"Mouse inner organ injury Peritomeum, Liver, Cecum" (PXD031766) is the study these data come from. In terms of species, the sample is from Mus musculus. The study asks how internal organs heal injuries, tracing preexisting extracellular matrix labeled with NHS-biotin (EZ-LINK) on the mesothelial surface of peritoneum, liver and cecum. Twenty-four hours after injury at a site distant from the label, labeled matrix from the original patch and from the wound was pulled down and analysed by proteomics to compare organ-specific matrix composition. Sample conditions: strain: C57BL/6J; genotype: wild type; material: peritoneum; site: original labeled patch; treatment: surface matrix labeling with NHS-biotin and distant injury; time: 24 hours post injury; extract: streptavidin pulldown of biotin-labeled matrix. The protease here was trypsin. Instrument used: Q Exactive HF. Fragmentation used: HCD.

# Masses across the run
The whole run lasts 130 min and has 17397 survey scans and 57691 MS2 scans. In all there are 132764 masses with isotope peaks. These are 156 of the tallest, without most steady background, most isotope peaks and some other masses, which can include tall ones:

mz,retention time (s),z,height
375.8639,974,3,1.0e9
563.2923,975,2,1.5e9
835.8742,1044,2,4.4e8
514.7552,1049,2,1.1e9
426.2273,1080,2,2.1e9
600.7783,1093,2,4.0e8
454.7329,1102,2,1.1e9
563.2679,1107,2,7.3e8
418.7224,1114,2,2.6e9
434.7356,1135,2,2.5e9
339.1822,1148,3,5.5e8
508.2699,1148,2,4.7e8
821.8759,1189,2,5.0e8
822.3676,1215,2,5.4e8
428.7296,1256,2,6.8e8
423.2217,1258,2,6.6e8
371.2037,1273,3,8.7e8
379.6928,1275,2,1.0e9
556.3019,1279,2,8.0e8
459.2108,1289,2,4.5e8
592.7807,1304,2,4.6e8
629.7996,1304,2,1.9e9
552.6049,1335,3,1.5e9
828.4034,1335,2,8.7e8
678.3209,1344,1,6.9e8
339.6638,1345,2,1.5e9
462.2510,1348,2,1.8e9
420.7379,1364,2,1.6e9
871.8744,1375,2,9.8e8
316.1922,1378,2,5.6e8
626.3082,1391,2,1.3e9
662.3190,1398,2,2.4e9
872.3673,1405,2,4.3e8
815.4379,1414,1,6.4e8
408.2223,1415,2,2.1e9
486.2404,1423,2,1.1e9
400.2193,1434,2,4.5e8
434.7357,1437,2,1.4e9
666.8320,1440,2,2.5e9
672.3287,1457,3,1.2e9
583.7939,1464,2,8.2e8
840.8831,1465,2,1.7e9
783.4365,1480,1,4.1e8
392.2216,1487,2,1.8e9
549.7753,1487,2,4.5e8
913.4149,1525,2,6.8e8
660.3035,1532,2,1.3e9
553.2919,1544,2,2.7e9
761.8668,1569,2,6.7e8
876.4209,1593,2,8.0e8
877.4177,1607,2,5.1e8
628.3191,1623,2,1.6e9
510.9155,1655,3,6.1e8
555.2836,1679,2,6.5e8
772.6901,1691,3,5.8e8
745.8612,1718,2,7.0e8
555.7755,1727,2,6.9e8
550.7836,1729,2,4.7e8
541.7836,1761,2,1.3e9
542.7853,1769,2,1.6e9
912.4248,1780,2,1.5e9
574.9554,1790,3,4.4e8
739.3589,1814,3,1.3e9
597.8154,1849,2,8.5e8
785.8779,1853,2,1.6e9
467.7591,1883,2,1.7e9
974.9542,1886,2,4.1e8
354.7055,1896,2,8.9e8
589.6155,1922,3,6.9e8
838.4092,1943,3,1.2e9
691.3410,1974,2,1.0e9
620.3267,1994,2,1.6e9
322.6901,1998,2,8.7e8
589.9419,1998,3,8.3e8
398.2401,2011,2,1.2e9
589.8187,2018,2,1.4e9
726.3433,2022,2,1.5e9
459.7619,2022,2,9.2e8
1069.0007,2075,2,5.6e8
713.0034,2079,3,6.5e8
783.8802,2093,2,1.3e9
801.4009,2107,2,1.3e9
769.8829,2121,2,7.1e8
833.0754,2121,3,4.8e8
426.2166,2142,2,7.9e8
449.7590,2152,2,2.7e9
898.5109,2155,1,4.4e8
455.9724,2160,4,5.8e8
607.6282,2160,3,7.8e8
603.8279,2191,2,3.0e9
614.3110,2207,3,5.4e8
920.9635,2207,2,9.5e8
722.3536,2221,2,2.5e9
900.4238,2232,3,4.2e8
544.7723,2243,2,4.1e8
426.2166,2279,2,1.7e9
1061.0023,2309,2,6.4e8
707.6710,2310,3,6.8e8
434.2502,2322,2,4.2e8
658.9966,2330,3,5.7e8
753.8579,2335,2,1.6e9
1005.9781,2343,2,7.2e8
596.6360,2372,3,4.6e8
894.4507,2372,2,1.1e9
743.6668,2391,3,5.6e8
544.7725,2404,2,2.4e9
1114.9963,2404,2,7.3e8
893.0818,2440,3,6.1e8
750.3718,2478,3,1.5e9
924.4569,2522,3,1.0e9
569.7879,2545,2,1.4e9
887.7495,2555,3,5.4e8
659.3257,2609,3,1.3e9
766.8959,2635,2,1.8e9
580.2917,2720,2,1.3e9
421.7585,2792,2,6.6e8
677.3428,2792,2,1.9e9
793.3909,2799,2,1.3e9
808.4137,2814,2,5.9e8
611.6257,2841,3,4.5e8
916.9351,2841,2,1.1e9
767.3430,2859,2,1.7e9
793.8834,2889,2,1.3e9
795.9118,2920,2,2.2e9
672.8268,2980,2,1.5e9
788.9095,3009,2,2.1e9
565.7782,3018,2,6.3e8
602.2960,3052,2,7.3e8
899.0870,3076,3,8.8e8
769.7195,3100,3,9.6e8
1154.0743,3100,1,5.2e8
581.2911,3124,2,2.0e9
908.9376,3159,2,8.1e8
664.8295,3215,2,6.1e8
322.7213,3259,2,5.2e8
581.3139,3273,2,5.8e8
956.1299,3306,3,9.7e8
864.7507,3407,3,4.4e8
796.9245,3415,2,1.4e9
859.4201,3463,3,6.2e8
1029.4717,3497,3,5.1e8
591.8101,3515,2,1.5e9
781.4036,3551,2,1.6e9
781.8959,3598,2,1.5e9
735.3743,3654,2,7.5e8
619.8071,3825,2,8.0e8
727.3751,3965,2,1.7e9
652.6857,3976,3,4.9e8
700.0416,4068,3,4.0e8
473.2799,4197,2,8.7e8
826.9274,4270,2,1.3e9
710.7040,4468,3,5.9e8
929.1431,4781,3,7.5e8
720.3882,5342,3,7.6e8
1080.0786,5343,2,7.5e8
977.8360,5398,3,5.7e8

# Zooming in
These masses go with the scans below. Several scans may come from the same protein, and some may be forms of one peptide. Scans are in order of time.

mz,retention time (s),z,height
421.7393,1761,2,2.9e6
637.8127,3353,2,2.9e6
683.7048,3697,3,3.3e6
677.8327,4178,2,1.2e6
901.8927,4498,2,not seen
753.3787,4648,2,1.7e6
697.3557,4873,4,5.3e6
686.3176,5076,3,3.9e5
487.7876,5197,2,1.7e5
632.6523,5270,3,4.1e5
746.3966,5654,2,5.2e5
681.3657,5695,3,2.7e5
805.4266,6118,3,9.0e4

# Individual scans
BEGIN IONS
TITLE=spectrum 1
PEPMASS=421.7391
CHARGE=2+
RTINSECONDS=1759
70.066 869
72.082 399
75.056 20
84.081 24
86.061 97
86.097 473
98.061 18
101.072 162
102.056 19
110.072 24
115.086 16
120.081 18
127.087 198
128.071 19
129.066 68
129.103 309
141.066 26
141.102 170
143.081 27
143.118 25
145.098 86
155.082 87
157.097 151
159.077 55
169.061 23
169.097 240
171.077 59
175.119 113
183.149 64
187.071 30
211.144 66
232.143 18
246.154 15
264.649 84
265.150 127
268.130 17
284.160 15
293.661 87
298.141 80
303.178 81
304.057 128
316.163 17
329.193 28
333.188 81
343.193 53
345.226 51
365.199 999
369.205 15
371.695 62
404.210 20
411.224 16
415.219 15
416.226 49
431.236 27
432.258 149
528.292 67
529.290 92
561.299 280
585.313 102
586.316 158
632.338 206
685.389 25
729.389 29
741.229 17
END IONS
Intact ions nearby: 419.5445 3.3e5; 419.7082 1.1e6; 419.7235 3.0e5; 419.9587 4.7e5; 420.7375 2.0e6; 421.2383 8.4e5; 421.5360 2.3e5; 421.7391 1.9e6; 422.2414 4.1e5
Top hit: IPAEVTGR (prob. 0.99)
From: Titin (Ttn, A2ASS6)
Peaks accounted for: 175.119 is y1, 232.143 is y2, 333.188 is y3, 432.258 is y4, 561.299 is y5, 632.338 is y6, 729.389 is y7, 365.199 is y7++, 211.144 is b2, 411.224 is b4, 316.163 is y3-NH3, 183.149 is a2, 141.066 is internal-TG-H2O, 141.102 is internal-PA-CO, 159.077 is internal-TG, 169.097 is internal-PA, 298.141 is internal-PAE, 70.066 is immonium P, 72.082 is immonium V, 86.097 is immonium L/I, 102.056 is immonium E

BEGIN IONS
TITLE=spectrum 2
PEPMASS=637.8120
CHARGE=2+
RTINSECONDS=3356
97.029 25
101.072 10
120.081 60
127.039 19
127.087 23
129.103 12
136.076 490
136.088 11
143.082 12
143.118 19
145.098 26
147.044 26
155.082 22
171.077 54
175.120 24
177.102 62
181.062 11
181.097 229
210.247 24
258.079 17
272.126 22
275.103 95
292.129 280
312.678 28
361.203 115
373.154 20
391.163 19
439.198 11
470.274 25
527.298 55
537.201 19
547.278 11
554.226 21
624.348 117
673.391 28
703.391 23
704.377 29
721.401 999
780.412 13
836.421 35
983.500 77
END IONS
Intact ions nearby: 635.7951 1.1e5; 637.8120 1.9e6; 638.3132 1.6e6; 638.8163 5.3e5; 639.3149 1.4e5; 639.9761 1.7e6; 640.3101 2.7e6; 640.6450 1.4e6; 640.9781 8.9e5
Top hit: YQFDPPGPPTR (prob. 0.99)
From: Titin (Ttn, A2ASS6)
Peaks accounted for: 175.120 is y1, 470.274 is y4, 527.298 is y5, 624.348 is y6, 312.678 is y6++, 721.401 is y7, 361.203 is y7++, 836.421 is y8, 983.500 is y9, 292.129 is b2, 439.198 is b3, 554.226 is b4, 703.391 is y7-H2O, 704.377 is y7-NH3, 547.278 is y10-H2O++, 275.103 is b2-NH3, 537.201 is b4-NH3, 127.087 is internal-PG-CO, 155.082 is internal-PG, 391.163 is internal-QFD, 101.072 is immonium Q, 120.081 is immonium F, 136.076 is immonium Y

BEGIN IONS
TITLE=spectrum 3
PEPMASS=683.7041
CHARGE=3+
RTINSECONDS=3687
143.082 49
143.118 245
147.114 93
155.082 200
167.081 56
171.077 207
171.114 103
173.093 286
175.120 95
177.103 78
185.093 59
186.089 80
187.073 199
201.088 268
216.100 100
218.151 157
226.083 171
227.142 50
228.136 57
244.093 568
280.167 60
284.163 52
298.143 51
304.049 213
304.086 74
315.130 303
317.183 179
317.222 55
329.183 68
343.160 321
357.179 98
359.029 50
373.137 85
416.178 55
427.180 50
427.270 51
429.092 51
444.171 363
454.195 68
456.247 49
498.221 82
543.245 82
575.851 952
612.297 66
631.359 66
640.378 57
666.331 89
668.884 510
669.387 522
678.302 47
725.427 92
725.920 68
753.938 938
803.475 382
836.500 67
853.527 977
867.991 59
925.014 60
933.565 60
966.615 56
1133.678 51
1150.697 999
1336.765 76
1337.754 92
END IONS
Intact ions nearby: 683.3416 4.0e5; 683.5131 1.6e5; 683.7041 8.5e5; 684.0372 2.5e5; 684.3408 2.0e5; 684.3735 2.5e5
Top hit: AENEVGIGEPSLPSRPVVAK (prob. 0.99)
From: Titin (Ttn, A2ASS6)
Peaks accounted for: 147.114 is y1, 218.151 is y2, 317.222 is y3, 853.527 is y8, 427.270 is y8++, 966.615 is y9, 1150.697 is y11, 575.851 is y11++, 640.378 is y12++, 1336.765 is y13, 668.884 is y13++, 725.427 is y14++, 753.938 is y15++, 803.475 is y16++, 867.991 is y17++, 925.014 is y18++, 201.088 is b2, 315.130 is b3, 444.171 is b4, 543.245 is b5, 836.500 is y8-NH3, 1133.678 is y11-NH3, 173.093 is a2, 416.178 is a4, 143.118 is internal-GI-CO, 167.081 is internal-PS-H2O, 171.114 is internal-GI, 185.093 is internal-PS, 187.073 is internal-GE, 216.100 is internal-EN-CO, 226.083 is internal-EN-H2O, 228.136 is internal-GIG, 244.093 is internal-EN, 343.160 is internal-NEV, 357.179 is internal-GIGE, 373.137 is internal-ENE, 669.387 is y13++ isotope

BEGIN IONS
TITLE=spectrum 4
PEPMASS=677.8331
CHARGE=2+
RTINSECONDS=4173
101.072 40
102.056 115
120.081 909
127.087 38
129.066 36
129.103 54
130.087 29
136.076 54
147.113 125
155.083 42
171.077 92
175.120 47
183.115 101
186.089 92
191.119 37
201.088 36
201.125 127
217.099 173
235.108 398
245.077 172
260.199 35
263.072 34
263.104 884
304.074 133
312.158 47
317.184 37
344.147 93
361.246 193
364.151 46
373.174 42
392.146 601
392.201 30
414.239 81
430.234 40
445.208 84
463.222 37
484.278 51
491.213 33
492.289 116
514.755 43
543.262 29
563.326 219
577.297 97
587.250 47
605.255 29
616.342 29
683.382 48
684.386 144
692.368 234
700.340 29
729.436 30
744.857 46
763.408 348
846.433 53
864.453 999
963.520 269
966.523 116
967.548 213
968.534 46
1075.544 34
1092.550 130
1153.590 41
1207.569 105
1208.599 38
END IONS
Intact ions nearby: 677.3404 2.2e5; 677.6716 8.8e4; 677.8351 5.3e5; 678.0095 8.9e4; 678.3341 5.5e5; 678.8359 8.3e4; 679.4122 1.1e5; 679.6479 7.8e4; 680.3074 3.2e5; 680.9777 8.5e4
Top hit: FDEVTAEAMTLK (prob. 0.99)
From: Titin (Ttn, A2ASS6)
Peaks accounted for: 147.113 is y1, 260.199 is y2, 361.246 is y3, 492.289 is y4, 563.326 is y5, 692.368 is y6, 763.408 is y7, 864.453 is y8, 963.520 is y9, 1092.550 is y10, 263.104 is b2, 392.146 is b3, 491.213 is b4, 129.103 is y1-H2O, 130.087 is y1-NH3, 846.433 is y8-H2O, 1075.544 is y10-NH3, 235.108 is a2, 364.151 is a3, 463.222 is a4, 183.115 is internal-VT-H2O, 201.088 is internal-AE, 201.125 is internal-VT, 245.077 is internal-DE, 344.147 is internal-DEV, 373.174 is internal-TAEA, 102.056 is immonium E, 120.081 is immonium F

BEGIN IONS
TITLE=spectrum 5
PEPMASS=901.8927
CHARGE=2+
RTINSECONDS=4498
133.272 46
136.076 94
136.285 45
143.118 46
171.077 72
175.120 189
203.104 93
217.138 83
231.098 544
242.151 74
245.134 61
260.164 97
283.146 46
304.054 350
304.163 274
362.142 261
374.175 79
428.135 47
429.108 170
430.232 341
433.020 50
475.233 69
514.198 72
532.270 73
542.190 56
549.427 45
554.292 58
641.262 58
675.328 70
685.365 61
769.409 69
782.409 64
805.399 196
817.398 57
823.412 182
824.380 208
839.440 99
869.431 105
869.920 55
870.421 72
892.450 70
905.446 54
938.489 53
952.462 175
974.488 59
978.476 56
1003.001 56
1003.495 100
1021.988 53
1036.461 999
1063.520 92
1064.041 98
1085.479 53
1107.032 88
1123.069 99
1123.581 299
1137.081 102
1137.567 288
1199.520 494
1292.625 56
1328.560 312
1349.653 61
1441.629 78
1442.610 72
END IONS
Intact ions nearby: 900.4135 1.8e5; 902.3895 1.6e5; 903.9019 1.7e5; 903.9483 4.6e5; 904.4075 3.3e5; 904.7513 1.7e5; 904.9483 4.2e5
Top hit: TEMLEYPDYELDER (prob. 0.99)
From: Titin (Ttn, A2ASS6)
Peaks accounted for: 175.120 is y1, 304.163 is y2, 532.270 is y4, 824.380 is y6, 1036.461 is y8, 1199.520 is y9, 1328.560 is y10, 1441.629 is y11, 231.098 is b2, 362.142 is b3, 203.104 is a2, 217.138 is internal-ML-CO, 245.134 is internal-ML, 374.175 is internal-EML, 136.076 is immonium Y

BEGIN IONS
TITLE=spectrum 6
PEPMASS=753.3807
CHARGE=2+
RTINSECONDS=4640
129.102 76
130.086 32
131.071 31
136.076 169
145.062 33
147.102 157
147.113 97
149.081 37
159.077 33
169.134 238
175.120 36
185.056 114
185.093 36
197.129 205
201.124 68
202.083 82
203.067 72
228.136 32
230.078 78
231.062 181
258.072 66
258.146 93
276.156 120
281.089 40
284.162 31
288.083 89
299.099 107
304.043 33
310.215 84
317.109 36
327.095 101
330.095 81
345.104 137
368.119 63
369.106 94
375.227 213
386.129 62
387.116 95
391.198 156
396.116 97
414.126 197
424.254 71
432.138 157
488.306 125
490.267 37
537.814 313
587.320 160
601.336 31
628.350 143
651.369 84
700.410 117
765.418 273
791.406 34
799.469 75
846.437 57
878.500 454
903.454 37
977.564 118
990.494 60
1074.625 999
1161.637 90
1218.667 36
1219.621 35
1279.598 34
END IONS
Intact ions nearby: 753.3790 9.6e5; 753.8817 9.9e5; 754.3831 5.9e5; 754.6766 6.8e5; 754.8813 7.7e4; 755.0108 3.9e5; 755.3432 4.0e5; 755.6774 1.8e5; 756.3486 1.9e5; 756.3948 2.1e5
Top hit: DDGGSPVINYIVEK (prob. 0.99)
From: Titin (Ttn, A2ASS6)
Peaks accounted for: 147.113 is y1, 276.156 is y2, 375.227 is y3, 488.306 is y4, 651.369 is y5, 765.418 is y6, 878.500 is y7, 977.564 is y8, 1074.625 is y9, 537.814 is y9++, 1161.637 is y10, 1218.667 is y11, 231.062 is b2, 288.083 is b3, 345.104 is b4, 432.138 is b5, 129.102 is y1-H2O, 130.086 is y1-NH3, 258.146 is y2-H2O, 601.336 is y11-NH3++, 327.095 is b4-H2O, 414.126 is b5-H2O, 203.067 is a2, 317.109 is a4, 145.062 is internal-GS, 169.134 is internal-PV-CO, 185.093 is internal-SP, 197.129 is internal-PV, 202.083 is internal-GGS, 228.136 is internal-IN, 230.078 is internal-DGG, 284.162 is internal-SPV, 310.215 is internal-PVI, 391.198 is internal-INY, 424.254 is internal-PVIN, 490.267 is internal-VINY, 587.320 is internal-PVINY, 136.076 is immonium Y

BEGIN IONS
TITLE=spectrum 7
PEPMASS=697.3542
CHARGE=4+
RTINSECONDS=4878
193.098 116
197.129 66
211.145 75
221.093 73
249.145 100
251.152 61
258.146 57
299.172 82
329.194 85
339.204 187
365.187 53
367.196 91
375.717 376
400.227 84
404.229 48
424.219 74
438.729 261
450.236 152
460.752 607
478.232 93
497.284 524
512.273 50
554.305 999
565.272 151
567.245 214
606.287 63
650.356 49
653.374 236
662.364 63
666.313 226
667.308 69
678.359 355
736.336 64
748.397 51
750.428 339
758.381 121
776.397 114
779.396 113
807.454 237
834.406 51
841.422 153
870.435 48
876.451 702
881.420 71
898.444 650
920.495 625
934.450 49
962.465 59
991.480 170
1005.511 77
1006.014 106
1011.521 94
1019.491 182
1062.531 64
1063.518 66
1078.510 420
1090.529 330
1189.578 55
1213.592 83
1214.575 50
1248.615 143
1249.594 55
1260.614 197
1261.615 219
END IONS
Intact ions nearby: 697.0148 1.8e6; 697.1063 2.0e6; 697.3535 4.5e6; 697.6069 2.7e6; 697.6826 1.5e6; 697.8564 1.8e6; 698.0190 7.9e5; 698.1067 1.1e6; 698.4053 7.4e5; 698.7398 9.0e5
Top hit: DYIFRIHAENLYGISDPLVSDSMK picked at isotope +3 (prob. 0.80); or DYIFRIHAEN[Deamidated]LYGISDPLVSDSMK picked at isotope +2 (prob. 0.10)
Deamidation and a 13C precursor both add about 1 Da.
From: Titin (Ttn, A2ASS6)
Peaks accounted for, assuming the first: 365.187 is y3, 567.245 is y5, 666.313 is y6, 779.396 is y7, 876.451 is y8, 438.729 is y8++, 991.480 is y9, 1078.510 is y10, 1248.615 is y12, 258.146 is internal-GIS, 512.273 is internal-PLVSD

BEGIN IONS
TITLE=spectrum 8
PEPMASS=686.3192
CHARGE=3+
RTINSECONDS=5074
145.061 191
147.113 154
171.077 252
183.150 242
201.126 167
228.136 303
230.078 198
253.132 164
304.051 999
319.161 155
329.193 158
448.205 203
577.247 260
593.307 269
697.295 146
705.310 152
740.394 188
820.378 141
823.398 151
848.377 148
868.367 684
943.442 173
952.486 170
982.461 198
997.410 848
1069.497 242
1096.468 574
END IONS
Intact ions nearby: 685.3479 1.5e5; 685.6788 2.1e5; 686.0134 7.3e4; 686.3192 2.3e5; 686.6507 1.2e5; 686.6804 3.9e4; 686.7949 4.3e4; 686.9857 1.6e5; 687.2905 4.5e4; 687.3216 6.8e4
Top hit: DGGSPITGYLVEYQEEGDK (prob. 0.99)
From: Titin (Ttn, A2ASS6)
Peaks accounted for: 147.113 is y1, 319.161 is y3, 448.205 is y4, 577.247 is y5, 705.310 is y6, 868.367 is y7, 997.410 is y8, 1096.468 is y9, 230.078 is b3, 848.377 is b9, 943.442 is b10-H2O, 145.061 is a2

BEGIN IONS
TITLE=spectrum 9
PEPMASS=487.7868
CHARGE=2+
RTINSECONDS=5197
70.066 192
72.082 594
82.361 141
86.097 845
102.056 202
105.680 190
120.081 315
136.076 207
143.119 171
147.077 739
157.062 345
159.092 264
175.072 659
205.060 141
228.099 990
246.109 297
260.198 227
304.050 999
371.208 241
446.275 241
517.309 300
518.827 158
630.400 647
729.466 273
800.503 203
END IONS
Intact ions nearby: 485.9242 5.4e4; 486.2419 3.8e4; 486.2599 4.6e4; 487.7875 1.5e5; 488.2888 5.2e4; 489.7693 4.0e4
Top hit: SSAVLAWLK (prob. 0.99)
From: Titin (Ttn, A2ASS6)
Peaks accounted for: 260.198 is y2, 446.275 is y3, 517.309 is y4, 630.400 is y5, 729.466 is y6, 800.503 is y7, 175.072 is b2, 246.109 is b3, 157.062 is b2-H2O, 228.099 is b3-H2O, 147.077 is a2, 371.208 is internal-LAW, 72.082 is immonium V, 86.097 is immonium L/I, 159.092 is immonium W

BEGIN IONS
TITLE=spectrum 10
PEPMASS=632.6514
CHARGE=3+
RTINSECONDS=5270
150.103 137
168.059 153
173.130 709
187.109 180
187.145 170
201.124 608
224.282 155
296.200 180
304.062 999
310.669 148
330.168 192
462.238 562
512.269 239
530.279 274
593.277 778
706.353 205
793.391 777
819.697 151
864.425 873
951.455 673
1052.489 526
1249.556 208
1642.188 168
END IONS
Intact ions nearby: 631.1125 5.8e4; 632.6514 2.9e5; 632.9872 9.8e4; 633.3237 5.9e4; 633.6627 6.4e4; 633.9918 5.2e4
Top hit: VTLTDVSQTSASLMWEK (prob. 0.99)
From: Titin (Ttn, A2ASS6)
Peaks accounted for: 462.238 is y3, 593.277 is y4, 706.353 is y5, 793.391 is y6, 864.425 is y7, 951.455 is y8, 1052.489 is y9, 201.124 is b2, 530.279 is b5, 296.200 is b3-H2O, 512.269 is b5-H2O, 173.130 is a2, 187.109 is internal-VS

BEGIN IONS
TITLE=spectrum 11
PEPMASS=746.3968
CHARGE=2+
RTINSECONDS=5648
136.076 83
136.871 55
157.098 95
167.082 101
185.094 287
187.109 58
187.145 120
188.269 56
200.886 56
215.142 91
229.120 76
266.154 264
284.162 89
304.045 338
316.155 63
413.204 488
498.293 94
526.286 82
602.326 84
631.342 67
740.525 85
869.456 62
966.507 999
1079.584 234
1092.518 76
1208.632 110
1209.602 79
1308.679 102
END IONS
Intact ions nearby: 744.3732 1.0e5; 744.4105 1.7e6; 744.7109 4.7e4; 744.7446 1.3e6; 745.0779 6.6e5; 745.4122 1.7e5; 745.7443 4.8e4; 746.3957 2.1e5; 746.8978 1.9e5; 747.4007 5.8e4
Top hit: PSVELPFNTFNVK (prob. 0.90)
From: Titin (Ttn, A2ASS6)
Peaks accounted for: 869.456 is y7, 966.507 is y8, 1079.584 is y9, 1208.632 is y10, 185.094 is b2, 284.162 is b3, 413.204 is b4, 526.286 is b5, 167.082 is b2-H2O, 266.154 is b3-H2O, 157.098 is a2, 498.293 is a5, 187.109 is internal-SV, 229.120 is internal-VE

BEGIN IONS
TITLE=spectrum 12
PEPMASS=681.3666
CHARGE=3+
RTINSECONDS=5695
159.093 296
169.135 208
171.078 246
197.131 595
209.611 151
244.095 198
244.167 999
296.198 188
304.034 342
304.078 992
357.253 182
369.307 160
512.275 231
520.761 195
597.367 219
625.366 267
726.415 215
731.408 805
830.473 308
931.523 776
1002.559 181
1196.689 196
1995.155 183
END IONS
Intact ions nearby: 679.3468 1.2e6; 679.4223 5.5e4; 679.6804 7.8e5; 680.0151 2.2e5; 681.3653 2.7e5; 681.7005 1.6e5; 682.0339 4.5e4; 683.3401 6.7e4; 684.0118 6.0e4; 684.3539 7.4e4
Top hit: PVVTDITENAATVSWTLPK (prob. 0.99)
From: Titin (Ttn, A2ASS6)
Peaks accounted for: 244.167 is y2, 357.253 is y3, 731.408 is y6, 830.473 is y7, 931.523 is y8, 1002.559 is y9, 197.131 is b2, 296.198 is b3, 512.275 is b5, 625.366 is b6, 726.415 is b7, 169.135 is a2, 597.367 is a6, 244.095 is internal-EN, 159.093 is immonium W

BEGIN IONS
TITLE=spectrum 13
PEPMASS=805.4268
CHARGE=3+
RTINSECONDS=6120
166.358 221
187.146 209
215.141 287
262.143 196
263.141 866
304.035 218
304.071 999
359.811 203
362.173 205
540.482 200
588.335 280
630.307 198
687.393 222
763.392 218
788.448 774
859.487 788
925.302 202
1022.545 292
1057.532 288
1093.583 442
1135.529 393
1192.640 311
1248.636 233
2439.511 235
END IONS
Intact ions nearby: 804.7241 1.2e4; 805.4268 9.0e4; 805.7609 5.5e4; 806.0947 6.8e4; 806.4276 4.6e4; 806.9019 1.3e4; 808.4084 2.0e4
Top hit: YVITATNPAGSFVAYATVNVLDK (prob. 0.90)
From: Titin (Ttn, A2ASS6)
Peaks accounted for: 262.143 is y2, 588.335 is y5, 687.393 is y6, 788.448 is y7, 859.487 is y8, 1022.545 is y9, 1093.583 is y10, 1192.640 is y11, 263.141 is b2, 763.392 is b7, 1057.532 is b11-H2O

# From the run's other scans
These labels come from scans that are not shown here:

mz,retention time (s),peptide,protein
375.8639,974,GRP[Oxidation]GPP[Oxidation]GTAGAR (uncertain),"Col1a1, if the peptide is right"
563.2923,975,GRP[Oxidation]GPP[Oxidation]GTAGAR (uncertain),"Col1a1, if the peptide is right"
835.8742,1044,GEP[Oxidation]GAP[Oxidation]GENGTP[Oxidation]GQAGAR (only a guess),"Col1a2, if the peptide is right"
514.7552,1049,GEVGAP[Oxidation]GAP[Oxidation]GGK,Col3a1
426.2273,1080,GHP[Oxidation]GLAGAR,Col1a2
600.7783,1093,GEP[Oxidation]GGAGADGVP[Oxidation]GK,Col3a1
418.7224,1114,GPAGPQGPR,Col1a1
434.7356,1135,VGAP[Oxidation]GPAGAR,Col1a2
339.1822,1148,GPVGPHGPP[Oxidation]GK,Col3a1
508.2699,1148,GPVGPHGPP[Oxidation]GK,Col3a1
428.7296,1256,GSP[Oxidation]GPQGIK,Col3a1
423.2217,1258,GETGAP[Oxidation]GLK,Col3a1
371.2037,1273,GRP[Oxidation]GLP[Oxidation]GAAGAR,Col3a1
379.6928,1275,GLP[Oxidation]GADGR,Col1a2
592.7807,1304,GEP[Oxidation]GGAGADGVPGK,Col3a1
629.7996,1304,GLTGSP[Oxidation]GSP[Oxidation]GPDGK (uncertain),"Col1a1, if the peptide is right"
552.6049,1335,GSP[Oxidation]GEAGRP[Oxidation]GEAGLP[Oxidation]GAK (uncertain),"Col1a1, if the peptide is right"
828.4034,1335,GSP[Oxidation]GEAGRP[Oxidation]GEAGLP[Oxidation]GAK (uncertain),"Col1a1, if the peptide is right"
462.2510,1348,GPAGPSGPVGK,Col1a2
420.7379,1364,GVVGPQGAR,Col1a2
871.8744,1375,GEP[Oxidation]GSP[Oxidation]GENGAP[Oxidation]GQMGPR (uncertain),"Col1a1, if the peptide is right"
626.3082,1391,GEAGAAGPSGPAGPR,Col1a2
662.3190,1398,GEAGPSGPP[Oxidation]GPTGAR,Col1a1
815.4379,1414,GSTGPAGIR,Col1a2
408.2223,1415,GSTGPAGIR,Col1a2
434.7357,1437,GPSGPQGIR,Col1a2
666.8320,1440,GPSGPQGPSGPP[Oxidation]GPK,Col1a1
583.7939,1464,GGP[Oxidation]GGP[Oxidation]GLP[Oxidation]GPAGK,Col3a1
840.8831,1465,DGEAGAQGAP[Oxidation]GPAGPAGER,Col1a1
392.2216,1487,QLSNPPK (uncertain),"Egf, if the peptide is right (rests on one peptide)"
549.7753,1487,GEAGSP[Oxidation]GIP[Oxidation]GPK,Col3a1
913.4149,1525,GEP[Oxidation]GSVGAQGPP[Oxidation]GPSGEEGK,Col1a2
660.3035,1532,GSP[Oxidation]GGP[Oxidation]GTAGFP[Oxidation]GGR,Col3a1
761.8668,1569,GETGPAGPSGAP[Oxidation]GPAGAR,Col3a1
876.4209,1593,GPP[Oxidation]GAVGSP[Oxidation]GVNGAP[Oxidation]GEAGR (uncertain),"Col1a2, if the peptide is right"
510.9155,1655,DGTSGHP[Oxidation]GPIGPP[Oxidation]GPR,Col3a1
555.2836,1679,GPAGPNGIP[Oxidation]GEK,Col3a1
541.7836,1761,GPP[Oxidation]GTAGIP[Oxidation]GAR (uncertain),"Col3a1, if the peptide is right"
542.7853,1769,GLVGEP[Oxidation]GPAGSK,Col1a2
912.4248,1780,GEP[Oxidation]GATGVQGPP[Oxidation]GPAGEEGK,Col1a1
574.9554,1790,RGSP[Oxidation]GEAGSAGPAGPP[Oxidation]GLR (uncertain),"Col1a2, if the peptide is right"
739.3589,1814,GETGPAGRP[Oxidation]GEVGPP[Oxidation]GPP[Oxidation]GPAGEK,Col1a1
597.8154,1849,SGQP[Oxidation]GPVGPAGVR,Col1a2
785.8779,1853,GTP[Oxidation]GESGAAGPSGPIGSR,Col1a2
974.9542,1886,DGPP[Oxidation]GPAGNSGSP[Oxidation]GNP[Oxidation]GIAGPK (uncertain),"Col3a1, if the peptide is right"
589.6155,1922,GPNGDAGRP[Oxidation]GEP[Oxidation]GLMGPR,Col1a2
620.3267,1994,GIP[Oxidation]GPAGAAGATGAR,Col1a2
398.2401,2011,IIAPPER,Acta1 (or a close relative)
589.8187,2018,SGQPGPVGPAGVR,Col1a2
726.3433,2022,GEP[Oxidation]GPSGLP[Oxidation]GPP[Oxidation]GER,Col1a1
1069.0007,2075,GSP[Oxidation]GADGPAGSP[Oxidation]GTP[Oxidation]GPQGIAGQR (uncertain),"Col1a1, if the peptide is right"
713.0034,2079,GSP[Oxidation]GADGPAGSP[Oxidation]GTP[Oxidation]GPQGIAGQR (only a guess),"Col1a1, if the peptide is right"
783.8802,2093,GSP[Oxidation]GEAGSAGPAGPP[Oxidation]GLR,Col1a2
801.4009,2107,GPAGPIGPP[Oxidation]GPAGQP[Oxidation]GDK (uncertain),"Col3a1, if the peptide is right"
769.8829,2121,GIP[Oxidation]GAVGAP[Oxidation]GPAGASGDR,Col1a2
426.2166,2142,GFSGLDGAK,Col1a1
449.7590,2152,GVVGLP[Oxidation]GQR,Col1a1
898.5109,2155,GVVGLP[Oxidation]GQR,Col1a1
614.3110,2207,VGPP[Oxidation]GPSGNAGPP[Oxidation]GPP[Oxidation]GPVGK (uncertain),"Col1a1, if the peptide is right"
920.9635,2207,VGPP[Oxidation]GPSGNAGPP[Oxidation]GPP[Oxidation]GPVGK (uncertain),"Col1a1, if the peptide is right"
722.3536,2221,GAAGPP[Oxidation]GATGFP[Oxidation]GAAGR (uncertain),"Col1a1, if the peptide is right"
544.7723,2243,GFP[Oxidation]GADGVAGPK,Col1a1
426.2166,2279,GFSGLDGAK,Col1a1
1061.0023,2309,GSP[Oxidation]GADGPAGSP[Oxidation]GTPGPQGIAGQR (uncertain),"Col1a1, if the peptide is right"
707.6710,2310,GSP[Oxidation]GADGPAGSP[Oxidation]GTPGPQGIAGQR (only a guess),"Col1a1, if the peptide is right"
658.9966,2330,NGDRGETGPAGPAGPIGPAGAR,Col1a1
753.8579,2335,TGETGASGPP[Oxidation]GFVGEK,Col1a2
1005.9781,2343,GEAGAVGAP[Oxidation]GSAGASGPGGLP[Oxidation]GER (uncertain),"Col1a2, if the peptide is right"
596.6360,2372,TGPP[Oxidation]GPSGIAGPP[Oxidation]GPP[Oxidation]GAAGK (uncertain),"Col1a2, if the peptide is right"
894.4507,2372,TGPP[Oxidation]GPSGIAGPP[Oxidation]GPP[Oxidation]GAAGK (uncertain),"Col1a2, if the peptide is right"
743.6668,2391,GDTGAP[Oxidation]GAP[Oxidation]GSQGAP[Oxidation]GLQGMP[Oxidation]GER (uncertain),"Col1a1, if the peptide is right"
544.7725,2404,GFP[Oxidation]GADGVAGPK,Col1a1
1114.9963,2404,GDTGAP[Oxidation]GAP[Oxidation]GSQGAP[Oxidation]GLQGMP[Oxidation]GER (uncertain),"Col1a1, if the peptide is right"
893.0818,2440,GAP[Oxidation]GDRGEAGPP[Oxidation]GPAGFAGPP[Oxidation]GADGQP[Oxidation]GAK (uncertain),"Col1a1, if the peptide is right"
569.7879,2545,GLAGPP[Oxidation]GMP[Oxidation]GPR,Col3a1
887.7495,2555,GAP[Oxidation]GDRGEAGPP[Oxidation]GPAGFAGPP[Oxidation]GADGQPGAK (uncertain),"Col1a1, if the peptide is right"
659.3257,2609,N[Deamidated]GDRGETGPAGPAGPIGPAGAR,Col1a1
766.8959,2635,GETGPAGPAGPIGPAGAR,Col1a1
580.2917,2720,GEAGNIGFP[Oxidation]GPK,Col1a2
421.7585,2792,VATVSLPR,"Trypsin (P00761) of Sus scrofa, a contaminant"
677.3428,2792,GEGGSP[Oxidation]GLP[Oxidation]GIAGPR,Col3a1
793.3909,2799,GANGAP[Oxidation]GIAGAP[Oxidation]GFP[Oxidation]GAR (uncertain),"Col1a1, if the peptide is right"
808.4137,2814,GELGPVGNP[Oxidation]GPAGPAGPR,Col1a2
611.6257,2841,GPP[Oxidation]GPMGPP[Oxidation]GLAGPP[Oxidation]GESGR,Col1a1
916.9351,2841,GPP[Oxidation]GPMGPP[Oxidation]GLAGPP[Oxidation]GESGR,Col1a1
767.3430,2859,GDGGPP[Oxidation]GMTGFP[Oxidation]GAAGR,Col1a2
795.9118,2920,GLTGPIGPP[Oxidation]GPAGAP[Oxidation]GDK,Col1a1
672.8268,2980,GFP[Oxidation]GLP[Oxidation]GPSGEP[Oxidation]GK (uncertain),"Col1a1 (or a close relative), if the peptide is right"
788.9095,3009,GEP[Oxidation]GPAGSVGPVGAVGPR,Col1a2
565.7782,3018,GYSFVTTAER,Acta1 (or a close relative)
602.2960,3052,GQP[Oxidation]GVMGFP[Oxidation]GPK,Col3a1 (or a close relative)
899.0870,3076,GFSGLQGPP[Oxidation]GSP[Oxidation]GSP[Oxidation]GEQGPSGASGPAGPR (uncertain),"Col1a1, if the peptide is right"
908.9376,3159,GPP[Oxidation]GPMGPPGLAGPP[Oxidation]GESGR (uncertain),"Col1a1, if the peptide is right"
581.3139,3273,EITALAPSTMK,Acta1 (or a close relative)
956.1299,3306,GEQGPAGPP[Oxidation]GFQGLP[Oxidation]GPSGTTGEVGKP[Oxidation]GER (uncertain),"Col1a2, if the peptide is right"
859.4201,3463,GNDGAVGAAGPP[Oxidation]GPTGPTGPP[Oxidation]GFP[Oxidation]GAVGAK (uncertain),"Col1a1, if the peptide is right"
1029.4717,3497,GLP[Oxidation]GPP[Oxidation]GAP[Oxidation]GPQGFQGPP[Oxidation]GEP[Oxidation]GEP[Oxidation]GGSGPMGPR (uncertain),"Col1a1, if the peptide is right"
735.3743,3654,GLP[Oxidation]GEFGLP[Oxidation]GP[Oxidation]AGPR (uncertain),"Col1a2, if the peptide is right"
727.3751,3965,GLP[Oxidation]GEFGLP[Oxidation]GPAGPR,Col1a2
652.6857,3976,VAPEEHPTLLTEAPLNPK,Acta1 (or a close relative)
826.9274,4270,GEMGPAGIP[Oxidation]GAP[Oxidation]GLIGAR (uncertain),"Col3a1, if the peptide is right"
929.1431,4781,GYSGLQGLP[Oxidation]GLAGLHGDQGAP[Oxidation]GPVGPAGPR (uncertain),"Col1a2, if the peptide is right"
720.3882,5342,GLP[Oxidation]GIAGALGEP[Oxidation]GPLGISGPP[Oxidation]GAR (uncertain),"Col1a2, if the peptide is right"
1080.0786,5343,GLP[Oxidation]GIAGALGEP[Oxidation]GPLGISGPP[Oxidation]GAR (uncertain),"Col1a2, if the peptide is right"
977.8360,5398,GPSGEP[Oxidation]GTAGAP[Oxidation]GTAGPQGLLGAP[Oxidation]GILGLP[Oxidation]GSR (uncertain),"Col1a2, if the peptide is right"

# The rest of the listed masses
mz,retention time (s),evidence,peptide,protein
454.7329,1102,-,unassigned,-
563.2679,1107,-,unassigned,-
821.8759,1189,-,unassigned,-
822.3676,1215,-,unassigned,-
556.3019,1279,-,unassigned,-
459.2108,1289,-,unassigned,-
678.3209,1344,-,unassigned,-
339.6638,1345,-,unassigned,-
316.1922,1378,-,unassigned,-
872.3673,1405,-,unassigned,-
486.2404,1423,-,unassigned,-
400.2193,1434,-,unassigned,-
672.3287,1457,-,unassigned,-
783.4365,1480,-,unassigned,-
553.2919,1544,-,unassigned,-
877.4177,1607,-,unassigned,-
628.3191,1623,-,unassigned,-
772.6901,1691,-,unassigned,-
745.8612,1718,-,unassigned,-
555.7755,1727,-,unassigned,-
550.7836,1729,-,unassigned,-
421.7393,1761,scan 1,IPAEVTGR,Ttn
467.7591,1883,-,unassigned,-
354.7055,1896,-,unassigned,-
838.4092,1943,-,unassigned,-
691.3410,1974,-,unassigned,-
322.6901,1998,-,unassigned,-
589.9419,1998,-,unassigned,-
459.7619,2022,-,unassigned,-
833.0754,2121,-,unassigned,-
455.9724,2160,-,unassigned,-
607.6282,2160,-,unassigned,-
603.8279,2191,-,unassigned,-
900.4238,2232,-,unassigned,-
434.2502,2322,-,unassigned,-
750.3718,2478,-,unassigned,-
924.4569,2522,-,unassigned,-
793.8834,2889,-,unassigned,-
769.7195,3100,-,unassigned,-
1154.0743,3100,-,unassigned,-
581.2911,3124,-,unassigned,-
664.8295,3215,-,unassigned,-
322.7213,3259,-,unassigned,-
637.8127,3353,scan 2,YQFDPPGPPTR,Ttn
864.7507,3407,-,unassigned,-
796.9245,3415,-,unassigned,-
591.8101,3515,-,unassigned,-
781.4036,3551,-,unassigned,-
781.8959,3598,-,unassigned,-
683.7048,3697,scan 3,AENEVGIGEPSLPSRPVVAK,Ttn
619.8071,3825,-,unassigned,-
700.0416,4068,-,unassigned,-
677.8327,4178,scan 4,FDEVTAEAMTLK,Ttn
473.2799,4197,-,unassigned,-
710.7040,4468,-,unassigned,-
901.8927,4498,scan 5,TEMLEYPDYELDER,Ttn
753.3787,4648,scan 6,DDGGSPVINYIVEK,Ttn
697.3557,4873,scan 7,DYIFRIHAENLYGISDPLVSDSMK picked at isotope +3 (uncertain),Ttn
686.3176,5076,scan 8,DGGSPITGYLVEYQEEGDK,Ttn
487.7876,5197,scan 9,SSAVLAWLK,Ttn
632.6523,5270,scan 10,VTLTDVSQTSASLMWEK,Ttn
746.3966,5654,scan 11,PSVELPFNTFNVK,Ttn
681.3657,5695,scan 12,PVVTDITENAATVSWTLPK,Ttn
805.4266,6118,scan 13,YVITATNPAGSFVAYATVNVLDK,Ttn

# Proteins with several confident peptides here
- Scans 1, 2, 3, 4, 5, 6, 7, 8, 9, 10, 11, 12 and 13: 13 peptides of Titin (Ttn, A2ASS6). These scans cover residues 15667-15677, 16913-16920, 18770-18793, 19225-19243, 19419-19432, 19499-19517, 20063-20085, 20261-20280, 21874-21885, 26008-26024, 27184-27196, 30349-30357 and 31917-31930 of its 35213 residues.